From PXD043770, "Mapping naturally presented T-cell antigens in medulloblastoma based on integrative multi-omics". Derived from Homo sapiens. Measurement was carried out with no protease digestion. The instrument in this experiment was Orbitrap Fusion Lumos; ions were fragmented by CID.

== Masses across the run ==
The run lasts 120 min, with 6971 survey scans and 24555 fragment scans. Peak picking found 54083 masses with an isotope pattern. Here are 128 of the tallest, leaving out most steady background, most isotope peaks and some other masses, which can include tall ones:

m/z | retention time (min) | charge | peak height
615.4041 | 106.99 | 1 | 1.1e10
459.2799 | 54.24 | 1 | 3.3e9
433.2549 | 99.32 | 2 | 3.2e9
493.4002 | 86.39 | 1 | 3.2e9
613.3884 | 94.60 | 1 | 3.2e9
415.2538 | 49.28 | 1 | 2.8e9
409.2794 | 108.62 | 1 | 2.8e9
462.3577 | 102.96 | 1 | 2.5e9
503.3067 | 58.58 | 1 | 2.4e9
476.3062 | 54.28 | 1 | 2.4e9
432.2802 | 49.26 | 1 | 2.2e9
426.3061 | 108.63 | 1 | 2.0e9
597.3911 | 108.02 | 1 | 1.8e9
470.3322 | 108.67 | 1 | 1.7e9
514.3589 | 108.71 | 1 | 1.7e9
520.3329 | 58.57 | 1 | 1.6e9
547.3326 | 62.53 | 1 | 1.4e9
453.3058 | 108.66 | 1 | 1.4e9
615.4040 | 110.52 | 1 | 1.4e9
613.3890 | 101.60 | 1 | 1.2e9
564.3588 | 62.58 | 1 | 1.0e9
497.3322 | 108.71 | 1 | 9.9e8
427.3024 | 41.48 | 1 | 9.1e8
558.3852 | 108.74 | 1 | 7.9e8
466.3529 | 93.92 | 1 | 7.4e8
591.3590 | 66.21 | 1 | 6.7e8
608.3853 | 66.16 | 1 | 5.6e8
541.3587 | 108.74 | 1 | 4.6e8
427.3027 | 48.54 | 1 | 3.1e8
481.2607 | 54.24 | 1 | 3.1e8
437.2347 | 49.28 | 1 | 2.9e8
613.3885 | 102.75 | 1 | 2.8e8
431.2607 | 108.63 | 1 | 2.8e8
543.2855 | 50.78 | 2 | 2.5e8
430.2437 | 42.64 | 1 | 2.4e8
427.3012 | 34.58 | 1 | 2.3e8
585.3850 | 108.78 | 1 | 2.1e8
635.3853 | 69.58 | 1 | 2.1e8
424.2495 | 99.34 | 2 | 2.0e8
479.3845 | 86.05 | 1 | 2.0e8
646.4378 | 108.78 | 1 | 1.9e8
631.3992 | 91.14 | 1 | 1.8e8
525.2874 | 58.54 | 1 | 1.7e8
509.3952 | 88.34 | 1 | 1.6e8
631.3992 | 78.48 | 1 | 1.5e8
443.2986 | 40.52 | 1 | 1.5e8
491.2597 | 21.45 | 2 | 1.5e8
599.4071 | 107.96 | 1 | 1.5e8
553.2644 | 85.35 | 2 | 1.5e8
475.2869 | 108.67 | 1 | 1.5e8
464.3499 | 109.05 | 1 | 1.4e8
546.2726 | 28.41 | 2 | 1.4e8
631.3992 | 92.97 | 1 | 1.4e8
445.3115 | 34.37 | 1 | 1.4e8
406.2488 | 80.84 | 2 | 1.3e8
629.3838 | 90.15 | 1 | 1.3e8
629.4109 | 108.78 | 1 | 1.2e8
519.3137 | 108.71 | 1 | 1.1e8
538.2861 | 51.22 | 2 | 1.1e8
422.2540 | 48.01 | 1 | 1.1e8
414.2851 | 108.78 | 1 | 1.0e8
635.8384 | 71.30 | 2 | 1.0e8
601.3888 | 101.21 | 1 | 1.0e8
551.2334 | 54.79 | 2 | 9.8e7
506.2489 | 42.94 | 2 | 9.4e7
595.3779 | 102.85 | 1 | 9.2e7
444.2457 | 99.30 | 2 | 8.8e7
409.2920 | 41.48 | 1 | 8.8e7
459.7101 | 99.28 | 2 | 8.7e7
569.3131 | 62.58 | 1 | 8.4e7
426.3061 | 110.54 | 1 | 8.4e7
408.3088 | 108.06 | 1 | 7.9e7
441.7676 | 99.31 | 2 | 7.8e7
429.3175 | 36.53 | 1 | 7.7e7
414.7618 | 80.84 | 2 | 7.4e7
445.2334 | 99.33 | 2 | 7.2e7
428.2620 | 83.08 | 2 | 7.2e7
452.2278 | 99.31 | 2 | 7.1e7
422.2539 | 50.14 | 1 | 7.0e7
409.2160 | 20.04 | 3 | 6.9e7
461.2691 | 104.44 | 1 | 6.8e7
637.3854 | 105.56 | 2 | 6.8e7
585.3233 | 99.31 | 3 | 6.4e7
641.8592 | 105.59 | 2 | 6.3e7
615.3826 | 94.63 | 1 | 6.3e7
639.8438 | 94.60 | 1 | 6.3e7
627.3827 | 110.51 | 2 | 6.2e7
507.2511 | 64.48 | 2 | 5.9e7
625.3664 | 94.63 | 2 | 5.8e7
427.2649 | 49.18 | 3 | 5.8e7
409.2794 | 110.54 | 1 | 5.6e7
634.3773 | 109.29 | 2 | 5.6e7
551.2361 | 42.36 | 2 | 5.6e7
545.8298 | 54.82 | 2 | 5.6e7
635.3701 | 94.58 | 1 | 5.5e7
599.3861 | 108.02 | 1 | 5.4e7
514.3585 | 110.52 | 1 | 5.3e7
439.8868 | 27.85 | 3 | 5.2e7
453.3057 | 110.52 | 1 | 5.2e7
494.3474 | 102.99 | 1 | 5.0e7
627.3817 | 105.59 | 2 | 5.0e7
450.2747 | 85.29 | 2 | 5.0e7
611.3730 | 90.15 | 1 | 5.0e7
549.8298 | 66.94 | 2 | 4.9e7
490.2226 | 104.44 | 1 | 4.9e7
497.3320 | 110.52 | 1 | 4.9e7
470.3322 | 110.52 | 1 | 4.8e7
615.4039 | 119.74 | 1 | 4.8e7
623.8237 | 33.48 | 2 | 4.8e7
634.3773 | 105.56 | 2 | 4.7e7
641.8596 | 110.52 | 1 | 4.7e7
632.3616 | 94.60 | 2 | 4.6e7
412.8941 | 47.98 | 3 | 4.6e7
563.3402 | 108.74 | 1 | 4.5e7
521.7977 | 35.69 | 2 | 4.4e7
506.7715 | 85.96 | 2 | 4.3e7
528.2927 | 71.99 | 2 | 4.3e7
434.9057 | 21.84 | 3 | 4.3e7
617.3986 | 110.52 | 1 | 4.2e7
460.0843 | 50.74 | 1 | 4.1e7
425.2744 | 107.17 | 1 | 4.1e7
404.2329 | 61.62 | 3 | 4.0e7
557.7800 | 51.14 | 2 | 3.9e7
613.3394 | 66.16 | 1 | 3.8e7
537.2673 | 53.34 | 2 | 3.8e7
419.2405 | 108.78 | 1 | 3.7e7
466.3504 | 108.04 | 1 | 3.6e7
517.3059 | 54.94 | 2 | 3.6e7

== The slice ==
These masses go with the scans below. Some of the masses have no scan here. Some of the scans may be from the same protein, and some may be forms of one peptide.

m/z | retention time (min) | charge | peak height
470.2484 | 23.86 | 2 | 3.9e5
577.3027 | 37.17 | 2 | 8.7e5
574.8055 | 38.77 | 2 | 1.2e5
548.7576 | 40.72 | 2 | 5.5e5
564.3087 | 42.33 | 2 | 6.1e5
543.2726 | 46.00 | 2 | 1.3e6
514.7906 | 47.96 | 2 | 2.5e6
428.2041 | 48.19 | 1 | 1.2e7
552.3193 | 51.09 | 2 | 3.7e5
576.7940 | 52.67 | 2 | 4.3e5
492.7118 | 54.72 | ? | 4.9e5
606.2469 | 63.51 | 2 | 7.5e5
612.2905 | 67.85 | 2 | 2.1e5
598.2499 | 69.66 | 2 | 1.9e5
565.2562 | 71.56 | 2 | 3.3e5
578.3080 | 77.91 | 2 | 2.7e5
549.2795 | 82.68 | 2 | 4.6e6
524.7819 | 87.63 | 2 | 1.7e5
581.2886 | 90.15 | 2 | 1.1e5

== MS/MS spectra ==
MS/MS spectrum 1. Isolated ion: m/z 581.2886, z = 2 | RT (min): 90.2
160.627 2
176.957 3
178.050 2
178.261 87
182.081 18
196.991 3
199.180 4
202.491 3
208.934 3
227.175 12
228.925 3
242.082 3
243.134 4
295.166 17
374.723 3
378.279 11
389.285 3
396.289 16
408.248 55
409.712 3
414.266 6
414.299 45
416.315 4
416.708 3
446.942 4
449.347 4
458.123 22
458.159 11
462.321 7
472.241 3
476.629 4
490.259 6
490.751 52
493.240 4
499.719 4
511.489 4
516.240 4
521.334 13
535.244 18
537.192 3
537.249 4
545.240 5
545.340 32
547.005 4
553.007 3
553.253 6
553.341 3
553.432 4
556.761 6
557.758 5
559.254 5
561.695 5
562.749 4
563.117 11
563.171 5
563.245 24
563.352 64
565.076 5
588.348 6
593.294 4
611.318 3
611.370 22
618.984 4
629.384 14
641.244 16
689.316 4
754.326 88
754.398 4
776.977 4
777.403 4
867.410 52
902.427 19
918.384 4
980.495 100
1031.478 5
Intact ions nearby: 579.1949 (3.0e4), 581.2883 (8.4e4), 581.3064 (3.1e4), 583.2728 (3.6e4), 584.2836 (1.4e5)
Assignments: y1 182.081; y2 295.166; y3 408.248; y4 521.334; b6 641.244; b7 754.326; b8 867.410; b9 980.495
Candidate: GSVCFM(+15.99)LILY
Confidence: 85%
From: Heparan-sulfate 6-O-sulfotransferase 1 (HS6ST1, O60243)

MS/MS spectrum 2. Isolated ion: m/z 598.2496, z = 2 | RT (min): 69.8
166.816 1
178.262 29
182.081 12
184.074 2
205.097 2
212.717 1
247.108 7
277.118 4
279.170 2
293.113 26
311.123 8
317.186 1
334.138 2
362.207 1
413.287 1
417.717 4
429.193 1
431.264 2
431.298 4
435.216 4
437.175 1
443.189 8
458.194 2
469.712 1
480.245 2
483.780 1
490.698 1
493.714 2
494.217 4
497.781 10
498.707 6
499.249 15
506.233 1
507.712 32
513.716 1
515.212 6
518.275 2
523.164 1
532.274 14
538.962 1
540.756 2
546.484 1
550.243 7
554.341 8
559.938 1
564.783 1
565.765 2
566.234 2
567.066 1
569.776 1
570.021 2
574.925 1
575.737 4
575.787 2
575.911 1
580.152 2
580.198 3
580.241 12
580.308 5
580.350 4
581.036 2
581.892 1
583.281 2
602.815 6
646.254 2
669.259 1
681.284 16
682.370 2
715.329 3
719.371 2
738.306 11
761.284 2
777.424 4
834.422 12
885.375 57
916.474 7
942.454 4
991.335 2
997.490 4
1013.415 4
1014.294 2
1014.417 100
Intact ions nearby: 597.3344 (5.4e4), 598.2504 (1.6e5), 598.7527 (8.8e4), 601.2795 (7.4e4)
Assignments: y1 182.081; y2 311.123; y3 458.194; y4 515.212; y5 646.254; y6 761.284; b3 435.216; b4 550.243; b5 681.284; b6 738.306; b7 885.375; b7^2 443.189; b8 1014.417; b8^2 507.712; y2-18 293.113; b8-18^2 498.707; int GF 205.097; int FE 277.118; int GFE 334.138
Candidate: RMFDMGFEY
Confidence: 99%
From: ATP-dependent RNA helicase DDX42 (DDX42, Q86XP3)

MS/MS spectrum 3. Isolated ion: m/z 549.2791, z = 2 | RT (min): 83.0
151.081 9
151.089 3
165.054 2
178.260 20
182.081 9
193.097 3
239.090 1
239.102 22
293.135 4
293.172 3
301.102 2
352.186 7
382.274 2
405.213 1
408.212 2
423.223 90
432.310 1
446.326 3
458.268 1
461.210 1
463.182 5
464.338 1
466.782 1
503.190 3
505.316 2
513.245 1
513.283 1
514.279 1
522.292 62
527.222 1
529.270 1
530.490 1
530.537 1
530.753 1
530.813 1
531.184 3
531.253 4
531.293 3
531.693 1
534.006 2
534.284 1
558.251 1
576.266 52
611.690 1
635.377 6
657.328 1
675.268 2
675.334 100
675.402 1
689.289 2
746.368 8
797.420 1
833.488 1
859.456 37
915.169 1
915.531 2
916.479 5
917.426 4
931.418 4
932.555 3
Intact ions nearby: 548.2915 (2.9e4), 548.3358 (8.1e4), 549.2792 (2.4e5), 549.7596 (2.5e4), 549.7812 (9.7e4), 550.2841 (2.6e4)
Assignments: y1 182.081; y2 239.102; y3 352.186; y4 423.223; y5 522.292; y6 635.377; b4 463.182; b5 576.266; b6 675.334; b7 746.368; b8 859.456; b9 916.479; y4-18 405.213; b5-18 558.251; b6-18 657.328
Candidate: AFDEIVALGY
Confidence: 99%
From: Coatomer subunit delta (ARCN1, P48444)

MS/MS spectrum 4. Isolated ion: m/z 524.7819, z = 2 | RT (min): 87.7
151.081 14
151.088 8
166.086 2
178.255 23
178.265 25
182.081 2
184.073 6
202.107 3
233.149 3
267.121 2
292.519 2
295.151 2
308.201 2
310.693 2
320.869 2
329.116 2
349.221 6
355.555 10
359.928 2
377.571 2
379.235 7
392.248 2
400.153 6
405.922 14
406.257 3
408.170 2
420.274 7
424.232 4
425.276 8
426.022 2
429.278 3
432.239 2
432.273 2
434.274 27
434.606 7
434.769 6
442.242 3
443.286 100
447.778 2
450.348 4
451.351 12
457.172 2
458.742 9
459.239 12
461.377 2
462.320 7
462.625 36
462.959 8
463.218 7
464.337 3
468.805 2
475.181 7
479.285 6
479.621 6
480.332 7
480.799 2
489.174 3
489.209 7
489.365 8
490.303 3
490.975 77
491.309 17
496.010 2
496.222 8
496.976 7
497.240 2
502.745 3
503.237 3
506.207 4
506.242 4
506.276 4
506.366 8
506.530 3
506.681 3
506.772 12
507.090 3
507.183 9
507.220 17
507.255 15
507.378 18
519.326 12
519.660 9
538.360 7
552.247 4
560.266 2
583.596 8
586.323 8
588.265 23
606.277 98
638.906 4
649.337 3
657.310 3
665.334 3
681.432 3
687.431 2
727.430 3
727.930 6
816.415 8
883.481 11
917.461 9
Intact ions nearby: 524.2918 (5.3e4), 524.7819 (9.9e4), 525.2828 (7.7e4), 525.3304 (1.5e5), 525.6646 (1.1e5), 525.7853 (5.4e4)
Assignments: y2 233.149; y4 443.286; b5 606.277; b7 816.415; b8 917.461; y4-18 425.276; y5-18 538.360; b4-18 475.181; b5-18 588.265
Candidate: EESFIPLTI
Confidence: 80%
From: Coatomer subunit delta (ARCN1, P48444), if the peptide is right

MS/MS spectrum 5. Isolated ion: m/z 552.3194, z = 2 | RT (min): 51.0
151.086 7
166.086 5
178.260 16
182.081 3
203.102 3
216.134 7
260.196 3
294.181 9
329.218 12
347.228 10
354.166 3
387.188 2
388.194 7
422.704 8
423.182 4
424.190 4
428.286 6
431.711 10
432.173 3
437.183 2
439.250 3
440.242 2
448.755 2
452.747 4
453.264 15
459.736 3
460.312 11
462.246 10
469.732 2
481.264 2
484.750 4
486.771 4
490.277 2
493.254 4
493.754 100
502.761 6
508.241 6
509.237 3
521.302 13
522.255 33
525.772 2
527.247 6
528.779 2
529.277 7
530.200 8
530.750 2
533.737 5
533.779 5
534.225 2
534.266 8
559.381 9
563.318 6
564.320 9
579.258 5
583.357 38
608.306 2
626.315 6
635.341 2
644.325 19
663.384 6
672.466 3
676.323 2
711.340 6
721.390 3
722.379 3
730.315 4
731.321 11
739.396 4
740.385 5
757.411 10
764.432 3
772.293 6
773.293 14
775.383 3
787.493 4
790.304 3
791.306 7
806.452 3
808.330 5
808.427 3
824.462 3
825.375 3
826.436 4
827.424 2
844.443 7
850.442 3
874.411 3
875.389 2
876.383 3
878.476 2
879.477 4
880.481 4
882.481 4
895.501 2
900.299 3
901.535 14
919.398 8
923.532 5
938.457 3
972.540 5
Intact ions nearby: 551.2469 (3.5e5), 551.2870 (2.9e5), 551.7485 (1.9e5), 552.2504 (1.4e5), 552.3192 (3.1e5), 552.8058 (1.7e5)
Assignments: y2 260.196; y3 347.228; y4 460.312; y5 559.381; y6 672.466; y7 787.493; y8 901.535; b2 203.102; b4 432.173; b6 644.325; b7 757.411; b8 844.443; b9 972.540; b9^2 486.771; y3-18 329.218; b5-18 527.247; b6-18 626.315; b7-18 739.396; b7-17 740.385; b8-18 826.436; int VISK 428.286
Candidate: TTNDIVISKL
Confidence: 99%
From: Protein Red (IK, Q13123)

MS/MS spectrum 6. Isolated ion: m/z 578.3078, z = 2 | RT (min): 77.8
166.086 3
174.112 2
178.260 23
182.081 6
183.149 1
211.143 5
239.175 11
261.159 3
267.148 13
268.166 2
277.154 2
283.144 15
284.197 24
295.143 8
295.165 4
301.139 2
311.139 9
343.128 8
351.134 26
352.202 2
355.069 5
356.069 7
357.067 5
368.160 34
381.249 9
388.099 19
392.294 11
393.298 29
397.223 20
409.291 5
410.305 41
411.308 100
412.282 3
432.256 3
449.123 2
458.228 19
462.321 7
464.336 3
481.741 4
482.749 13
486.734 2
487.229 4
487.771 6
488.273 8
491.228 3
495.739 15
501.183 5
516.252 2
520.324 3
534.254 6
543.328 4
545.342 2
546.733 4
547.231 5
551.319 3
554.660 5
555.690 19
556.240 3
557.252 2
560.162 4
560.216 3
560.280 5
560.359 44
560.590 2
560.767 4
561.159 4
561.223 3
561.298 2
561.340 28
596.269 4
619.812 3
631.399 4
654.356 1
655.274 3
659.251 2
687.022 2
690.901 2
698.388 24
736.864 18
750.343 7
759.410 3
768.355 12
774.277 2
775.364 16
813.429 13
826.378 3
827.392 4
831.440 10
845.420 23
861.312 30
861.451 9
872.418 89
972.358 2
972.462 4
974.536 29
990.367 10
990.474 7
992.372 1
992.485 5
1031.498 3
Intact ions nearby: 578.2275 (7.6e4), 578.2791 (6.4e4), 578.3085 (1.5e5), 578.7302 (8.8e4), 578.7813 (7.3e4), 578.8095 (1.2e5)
Assignments: y1 182.081; y2 295.165; y3 458.228; y6 775.364; y7 872.418; b3 284.197; b4 381.249; b7 698.388; b8 861.451; b9 974.536; y2-18 277.154
Candidate: VALPPGYYLY
Confidence: 99%
From: Transmembrane protein 186 (TMEM186, Q96B77)

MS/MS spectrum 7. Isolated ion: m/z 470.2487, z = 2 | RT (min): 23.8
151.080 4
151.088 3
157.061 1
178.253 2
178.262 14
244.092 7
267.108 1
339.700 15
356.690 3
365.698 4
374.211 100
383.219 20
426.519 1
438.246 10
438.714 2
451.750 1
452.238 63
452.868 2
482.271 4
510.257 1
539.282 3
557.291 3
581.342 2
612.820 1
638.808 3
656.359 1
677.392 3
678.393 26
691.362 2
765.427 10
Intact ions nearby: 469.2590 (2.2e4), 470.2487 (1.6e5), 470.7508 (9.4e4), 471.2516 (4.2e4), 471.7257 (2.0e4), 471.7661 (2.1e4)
Assignments: y4 482.271; y5 581.342; y6 678.393; y6^2 339.700; y7 765.427; y7^2 383.219; b6 557.291; b7 656.359; y2-17 267.108; y7-18^2 374.211; b2-18 157.061; b3-18 244.092; b6-18 539.282
Candidate: SSSPVVVQH
Confidence: 99%
From: Centrosomal protein of 295 kDa (CEP295, Q9C0D2)

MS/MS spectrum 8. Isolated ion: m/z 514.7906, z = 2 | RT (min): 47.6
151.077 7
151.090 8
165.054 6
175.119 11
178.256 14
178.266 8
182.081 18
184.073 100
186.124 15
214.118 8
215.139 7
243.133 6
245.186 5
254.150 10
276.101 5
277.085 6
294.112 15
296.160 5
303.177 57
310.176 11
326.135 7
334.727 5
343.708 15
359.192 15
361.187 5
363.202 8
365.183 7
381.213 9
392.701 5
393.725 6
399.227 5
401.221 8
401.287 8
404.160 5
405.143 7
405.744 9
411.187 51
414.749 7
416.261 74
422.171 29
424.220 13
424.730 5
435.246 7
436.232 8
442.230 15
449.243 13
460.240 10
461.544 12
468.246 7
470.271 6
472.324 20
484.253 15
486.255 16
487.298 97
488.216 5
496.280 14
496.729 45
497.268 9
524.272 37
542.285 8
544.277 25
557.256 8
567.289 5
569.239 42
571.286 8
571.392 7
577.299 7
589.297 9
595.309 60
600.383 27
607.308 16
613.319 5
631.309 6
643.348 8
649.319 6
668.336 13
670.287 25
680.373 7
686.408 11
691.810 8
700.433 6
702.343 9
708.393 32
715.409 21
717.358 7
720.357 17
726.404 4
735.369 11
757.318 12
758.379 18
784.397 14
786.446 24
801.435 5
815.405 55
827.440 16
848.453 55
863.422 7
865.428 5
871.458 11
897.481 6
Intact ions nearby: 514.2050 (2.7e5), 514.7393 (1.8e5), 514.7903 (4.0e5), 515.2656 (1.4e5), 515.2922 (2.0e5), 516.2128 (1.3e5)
Assignments: y1 175.119; y2 303.177; y3 416.261; y4 487.298; y5 600.383; y6 715.409; y7 786.446; y7^2 393.725; b2 243.133; b5 542.285; b6 613.319; b7 726.404; y4-17 470.271; b3-18 296.160; b4-18 411.187; b5-18 524.272; b6-18 595.309; b7-18 708.393; a2 215.139
Candidate: ELADLAIQR
Confidence: 99%
From: BAH and coiled-coil domain-containing protein 1 (BAHCC1, Q9P281)
Probably mixed in: NVFTTGFSR/2 at m/z 514.76, with b2 214.118; b3 361.187; y5 567.289; y6 668.336; y7 815.405

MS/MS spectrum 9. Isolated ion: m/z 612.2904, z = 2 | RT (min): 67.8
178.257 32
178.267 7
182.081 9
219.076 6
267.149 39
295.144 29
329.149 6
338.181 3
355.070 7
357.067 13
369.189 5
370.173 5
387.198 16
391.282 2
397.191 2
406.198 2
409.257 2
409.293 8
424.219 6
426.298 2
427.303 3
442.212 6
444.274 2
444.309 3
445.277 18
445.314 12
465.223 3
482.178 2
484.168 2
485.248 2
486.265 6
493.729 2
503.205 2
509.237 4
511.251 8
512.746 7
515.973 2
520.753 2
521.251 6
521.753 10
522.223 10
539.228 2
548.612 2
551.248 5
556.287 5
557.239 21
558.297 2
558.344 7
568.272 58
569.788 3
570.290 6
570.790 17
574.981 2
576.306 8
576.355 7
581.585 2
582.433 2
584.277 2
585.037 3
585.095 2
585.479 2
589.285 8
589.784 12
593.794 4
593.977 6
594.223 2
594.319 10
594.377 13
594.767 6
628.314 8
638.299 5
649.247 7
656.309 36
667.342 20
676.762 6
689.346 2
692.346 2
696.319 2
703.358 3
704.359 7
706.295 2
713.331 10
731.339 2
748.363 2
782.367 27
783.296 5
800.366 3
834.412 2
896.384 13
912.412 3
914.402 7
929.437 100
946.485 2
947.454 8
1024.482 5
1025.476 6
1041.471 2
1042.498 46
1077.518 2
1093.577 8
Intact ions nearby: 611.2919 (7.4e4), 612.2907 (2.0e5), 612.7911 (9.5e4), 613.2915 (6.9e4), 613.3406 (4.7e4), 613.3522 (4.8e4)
Assignments: y1 182.081; y3 424.219; y4 511.251; y5 568.272; y6 667.342; y7 782.367; y8 929.437; y8^2 465.223; b2 295.144; b3 442.212; b4 557.239; b5 656.309; b6 713.331; b7 800.366; b8 914.402; b9 1042.498; b9^2 521.753; y5-17 551.248; y8-17 912.412; b4-18 539.228; b5-18 638.299; b9-18 1024.482; b9-17 1025.476; b9-18^2 512.746; a2 267.149; a5 628.314; int GSNK 387.198; int FFDV 509.237
Candidate: FFFDVGSNKY
Confidence: 99%
From: Transcriptional activator protein Pur-alpha (PURA, Q00577)

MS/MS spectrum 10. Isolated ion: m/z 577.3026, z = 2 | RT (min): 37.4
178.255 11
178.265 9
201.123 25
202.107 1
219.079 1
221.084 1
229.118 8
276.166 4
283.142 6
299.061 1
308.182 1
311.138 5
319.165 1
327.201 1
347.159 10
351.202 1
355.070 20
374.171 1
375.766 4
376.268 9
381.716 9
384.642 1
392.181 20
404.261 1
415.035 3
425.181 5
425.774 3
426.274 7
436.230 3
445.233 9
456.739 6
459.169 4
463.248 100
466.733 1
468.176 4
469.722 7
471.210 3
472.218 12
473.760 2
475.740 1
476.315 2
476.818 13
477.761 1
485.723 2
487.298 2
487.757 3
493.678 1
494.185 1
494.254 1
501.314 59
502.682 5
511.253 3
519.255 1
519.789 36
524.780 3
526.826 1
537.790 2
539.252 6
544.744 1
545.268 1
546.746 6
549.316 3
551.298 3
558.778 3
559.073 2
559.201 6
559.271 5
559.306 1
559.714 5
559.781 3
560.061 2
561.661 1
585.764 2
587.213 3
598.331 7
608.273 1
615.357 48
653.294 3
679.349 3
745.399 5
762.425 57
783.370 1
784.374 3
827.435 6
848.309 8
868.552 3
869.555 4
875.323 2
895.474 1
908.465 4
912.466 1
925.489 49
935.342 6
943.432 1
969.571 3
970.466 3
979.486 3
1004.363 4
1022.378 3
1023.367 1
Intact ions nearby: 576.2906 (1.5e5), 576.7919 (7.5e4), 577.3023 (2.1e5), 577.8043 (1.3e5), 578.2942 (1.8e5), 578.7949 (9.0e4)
Assignments: y2 276.166; y3 404.261; y4 501.314; y5 615.357; y5^2 308.182; y6 762.425; y6^2 381.716; y7 925.489; y7^2 463.248; y8^2 519.789; b2 229.118; b3 392.181; b4 539.252; b5 653.294; b8 979.486; y5-17 598.331; y6-17 745.399; y7-17 908.465; b3-18 374.171; a2 201.123; a4 511.253; int YF-28 283.142; int YF 311.138; int PKT 327.201; int YFN 425.181
Candidate: DIYFNPKTR
Confidence: 99%
From: 116 kDa U5 small nuclear ribonucleoprotein component (EFTUD2, Q15029)

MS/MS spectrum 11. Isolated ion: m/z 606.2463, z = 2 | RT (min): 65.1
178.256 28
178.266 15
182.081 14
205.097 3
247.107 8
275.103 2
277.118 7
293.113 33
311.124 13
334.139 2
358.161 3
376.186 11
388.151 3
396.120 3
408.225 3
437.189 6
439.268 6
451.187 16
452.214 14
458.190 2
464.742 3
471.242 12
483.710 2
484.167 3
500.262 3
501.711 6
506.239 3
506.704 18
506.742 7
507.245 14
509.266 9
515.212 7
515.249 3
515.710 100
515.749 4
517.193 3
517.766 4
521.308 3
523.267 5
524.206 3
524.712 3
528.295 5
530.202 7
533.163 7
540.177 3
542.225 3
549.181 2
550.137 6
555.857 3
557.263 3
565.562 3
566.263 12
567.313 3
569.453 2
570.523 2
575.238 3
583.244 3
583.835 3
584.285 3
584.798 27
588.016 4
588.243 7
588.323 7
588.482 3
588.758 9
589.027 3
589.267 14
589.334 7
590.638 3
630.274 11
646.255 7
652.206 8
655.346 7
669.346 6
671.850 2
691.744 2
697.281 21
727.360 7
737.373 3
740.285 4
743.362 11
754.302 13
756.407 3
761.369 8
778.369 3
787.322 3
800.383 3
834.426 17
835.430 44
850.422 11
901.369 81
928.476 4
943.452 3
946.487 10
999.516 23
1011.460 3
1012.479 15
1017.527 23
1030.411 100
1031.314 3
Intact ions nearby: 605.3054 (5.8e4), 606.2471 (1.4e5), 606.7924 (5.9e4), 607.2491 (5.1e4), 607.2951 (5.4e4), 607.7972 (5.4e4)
Relative to scan 2, this peptide measures about 15.99 Da heavier. Recurring here: scan 2's y1, y2, y3, y4 and y5. Moved by the same mass, divided by the ion's charge: scan 2's b5 to 697.281, b6 to 754.302, b7 to 901.369, b7^2 to 451.187, b8 to 1030.411.
Assignments: y1 182.081; y2 311.124; y3 458.190; y4 515.212; y5 646.255; b5 697.281; b6 754.302; b7 901.369; b7^2 451.187; b8 1030.411; b8^2 515.710; y2-18 293.113; b8-18^2 506.704; int GF 205.097; int FE 277.118; int GFE 334.139
Candidate: RM(+15.99)FDMGFEY
Confidence: 75%
Other contenders: RMFDM(+15.99)GFEY 25%
The site of the modification is ambiguous.
From: ATP-dependent RNA helicase DDX42 (DDX42, Q86XP3)

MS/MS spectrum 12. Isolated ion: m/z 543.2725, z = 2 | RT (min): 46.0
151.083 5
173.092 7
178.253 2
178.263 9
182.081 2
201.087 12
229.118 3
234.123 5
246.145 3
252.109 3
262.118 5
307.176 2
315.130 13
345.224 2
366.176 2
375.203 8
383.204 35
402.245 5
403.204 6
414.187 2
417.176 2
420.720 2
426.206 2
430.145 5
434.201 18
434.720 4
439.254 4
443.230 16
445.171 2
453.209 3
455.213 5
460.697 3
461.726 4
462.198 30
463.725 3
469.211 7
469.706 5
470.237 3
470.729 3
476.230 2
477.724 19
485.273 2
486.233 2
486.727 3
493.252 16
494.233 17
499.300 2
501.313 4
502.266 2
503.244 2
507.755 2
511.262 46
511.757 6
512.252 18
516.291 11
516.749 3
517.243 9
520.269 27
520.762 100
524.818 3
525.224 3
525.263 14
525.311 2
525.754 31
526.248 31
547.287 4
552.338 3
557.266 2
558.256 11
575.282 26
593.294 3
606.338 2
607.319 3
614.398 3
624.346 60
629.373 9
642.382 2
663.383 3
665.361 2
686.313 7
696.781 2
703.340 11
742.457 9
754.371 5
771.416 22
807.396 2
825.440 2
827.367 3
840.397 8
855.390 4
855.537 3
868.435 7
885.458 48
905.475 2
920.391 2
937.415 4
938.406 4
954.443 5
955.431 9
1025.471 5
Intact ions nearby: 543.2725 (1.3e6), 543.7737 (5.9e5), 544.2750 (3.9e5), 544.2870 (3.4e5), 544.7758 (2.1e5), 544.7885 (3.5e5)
Assignments: y2 246.145; y3 383.204; y4 511.262; y5 624.346; y6 771.416; y7 885.458; y7^2 443.230; y8^2 507.755; b2 201.087; b3 315.130; b4 462.198; b5 575.282; b6 703.340; b7 840.397; b8 954.443; b8^2 477.724; y2-17 229.118; y3-17 366.176; y4-18 493.252; y4-17 494.233; y5-17 607.319; y7-17 868.435; y7-17^2 434.720; b4-17 445.171; b5-18 557.266; b5-17 558.256; b6-17 686.313; b8-17 937.415; b8-17^2 469.211; a2 173.092; a4 434.201; a5 547.287; int NF-28 234.123; int HN 252.109; int NF 262.118; int NFI 375.203
Candidate: AENFIQHNL
Confidence: 99%
From: Lysophosphatidic acid receptor 6 (LPAR6, P43657)

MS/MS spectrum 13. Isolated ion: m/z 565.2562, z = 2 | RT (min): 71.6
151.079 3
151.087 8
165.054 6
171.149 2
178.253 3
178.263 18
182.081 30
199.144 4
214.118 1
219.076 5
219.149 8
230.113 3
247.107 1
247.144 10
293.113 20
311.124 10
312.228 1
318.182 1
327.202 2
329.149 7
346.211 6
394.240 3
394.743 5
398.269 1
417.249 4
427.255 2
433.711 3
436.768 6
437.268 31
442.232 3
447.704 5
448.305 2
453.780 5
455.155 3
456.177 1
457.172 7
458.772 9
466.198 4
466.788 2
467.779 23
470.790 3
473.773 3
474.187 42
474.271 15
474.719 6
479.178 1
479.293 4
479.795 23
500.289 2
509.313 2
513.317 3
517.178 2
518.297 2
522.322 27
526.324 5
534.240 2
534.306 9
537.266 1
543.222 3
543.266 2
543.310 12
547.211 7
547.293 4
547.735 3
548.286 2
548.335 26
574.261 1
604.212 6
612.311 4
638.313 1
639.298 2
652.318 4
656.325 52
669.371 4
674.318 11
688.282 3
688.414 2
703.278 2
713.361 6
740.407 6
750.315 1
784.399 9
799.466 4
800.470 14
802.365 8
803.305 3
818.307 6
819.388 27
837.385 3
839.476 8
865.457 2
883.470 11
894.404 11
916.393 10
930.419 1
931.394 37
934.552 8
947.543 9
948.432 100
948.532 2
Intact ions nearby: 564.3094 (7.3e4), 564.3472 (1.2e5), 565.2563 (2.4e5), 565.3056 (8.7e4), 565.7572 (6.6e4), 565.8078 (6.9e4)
Assignments: y1 182.081; y2 311.124; y3 474.187; y5 688.282; y6 803.305; y7 916.393; b2 214.118; b3 327.202; b4 442.232; b6 656.325; b7 819.388; b8 948.432; y2-18 293.113; y3-18 456.177; b6-18 638.313; b6-17 639.298; b7-17 802.365; b8-18 930.419
Candidate: NVLDDVYEY
Confidence: 99%
From: Rap guanine nucleotide exchange factor 5 (RAPGEF5, Q92565)

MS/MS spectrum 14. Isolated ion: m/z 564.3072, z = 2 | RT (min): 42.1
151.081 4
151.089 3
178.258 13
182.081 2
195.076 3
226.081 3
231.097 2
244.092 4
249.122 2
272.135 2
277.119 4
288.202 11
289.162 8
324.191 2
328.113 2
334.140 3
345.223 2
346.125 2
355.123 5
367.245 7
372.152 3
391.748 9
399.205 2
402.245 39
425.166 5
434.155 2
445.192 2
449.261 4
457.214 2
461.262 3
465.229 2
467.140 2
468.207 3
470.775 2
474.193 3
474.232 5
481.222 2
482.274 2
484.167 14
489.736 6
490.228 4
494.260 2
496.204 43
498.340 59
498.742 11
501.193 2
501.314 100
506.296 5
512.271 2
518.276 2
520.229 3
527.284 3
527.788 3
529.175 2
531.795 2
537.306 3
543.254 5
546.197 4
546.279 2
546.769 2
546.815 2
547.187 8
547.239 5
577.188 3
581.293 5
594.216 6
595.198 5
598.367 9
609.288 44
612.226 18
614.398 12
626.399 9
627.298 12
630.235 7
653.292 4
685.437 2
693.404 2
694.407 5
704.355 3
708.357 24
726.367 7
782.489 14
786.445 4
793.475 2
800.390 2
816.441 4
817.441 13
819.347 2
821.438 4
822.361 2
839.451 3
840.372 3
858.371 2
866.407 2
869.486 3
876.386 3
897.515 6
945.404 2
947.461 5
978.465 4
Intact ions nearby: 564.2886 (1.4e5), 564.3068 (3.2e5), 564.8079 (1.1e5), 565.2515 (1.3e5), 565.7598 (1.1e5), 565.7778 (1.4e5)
Assignments: y2 289.162; y3 402.245; y4 501.314; y5 614.398; y6 685.437; y7 782.489; y7^2 391.748; y8 897.515; y8^2 449.261; b2 231.097; b3 346.125; b6 627.298; b7 726.367; b8 839.451; y2-17 272.135; b3-18 328.113; b4-18 425.166; b5-18 496.204; b6-18 609.288; b7-18 708.357; b8-18 821.438
Candidate: ETDPAIVINR
Confidence: 99%
From: Phosphopantothenate--cysteine ligase (PPCS, Q9HAB8)

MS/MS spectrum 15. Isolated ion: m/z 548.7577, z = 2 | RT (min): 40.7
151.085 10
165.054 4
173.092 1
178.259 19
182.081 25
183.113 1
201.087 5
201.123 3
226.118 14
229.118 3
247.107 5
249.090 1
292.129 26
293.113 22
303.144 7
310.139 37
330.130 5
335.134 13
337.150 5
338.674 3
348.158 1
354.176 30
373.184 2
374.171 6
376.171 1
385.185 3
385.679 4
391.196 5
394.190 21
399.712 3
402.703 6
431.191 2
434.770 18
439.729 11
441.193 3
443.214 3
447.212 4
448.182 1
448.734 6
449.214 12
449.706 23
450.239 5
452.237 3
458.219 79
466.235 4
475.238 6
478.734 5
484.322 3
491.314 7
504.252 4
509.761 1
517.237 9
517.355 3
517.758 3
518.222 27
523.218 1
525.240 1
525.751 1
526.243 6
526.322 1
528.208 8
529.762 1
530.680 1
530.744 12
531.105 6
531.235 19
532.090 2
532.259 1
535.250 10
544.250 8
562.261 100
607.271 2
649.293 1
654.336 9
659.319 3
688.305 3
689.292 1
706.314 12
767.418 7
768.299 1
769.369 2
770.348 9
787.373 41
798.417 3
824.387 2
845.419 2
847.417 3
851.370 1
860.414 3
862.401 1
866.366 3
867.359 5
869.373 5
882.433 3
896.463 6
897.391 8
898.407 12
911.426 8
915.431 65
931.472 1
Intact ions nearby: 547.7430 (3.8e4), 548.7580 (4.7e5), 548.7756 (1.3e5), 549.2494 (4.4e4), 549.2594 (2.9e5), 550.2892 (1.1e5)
Assignments: y1 182.081; y2 310.139; y4 535.250; y5 649.293; y6 706.314; y7 869.373; b3 391.196; b5 562.261; b6 659.319; b7 787.373; b8 915.431; y2-18 292.129; y2-17 293.113; y4-18 517.237; y4-17 518.222; y6-17 689.292; b3-18 373.184; b3-17 374.171; b4-17 431.191; b5-18 544.250; b7-18 769.369; b7-17 770.348; b8-17 898.407; int PQ 226.118; int YGN 335.134; int PQQ 354.176
Candidate: QVYGNPQQY
Confidence: 99%
From: Nucleolysin TIAR (TIAL1, Q01085)

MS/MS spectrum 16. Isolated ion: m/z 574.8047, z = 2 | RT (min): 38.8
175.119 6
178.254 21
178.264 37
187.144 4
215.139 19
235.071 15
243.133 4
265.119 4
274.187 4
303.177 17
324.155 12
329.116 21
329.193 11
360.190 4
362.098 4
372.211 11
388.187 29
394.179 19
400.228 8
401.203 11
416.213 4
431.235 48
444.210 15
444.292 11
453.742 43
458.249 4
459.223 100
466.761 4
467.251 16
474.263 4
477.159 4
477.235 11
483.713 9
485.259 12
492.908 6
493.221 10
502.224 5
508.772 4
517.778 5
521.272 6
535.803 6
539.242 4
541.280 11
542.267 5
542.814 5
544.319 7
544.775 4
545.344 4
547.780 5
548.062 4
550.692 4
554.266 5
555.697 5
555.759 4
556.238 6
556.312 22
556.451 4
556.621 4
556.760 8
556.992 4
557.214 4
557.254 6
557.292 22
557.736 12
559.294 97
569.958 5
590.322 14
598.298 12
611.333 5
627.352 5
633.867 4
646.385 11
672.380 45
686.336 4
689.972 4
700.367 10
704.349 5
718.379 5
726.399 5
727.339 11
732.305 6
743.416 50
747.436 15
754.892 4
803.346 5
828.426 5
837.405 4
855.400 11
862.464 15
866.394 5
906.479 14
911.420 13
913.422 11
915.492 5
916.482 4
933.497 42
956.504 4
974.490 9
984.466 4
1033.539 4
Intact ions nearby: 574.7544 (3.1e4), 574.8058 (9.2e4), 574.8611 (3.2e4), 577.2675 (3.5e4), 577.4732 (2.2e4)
Assignments: y1 175.119; y2 303.177; y3 431.235; y4 559.294; y5 672.380; y6 743.416; y6^2 372.211; y7 906.479; y7^2 453.742; b2 243.133; b4 477.235; b5 590.322; b6 718.379; b8 974.490; y4-18 541.280; y4-17 542.267; b3-18 388.187; b4-18 459.223; b6-18 700.367; b7-18 828.426; a2 215.139
Candidate: ELYALQQQR
Confidence: 99%
From: BAH and coiled-coil domain-containing protein 1 (BAHCC1, Q9P281)

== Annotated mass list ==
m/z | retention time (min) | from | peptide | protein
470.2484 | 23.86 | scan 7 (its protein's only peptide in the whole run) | SSSPVVVQH | CEP295 (rests on one peptide)
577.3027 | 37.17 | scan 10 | DIYFNPKTR | EFTUD2
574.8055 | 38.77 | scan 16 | ELYALQQQR | BAHCC1
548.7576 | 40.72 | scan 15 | QVYGNPQQY | TIAL1
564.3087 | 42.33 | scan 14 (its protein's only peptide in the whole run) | ETDPAIVINR | PPCS (rests on one peptide)
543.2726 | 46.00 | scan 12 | AENFIQHNL | LPAR6
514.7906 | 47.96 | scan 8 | ELADLAIQR | BAHCC1
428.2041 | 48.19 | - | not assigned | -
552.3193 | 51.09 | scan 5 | TTNDIVISKL | IK
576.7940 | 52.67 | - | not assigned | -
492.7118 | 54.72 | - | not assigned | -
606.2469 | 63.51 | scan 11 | RM(+15.99)FDMGFEY (site uncertain) | DDX42
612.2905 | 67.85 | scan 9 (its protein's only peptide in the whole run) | FFFDVGSNKY | PURA (rests on one peptide)
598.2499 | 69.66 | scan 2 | RMFDMGFEY | DDX42
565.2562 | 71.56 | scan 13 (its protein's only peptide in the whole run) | NVLDDVYEY | RAPGEF5 (rests on one peptide)
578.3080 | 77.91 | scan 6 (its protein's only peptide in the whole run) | VALPPGYYLY | TMEM186 (rests on one peptide)
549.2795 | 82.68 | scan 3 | AFDEIVALGY | ARCN1
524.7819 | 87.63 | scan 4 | EESFIPLTI (uncertain) | ARCN1, if the peptide is right
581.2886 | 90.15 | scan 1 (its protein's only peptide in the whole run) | GSVCFM(+15.99)LILY | HS6ST1 (rests on one peptide)

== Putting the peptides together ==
- Scans 8 and 16: 2 peptides of BAH and coiled-coil domain-containing protein 1 (BAHCC1, Q9P281). These scans cover residues 932-940 and 1340-1348 of its 2639 residues.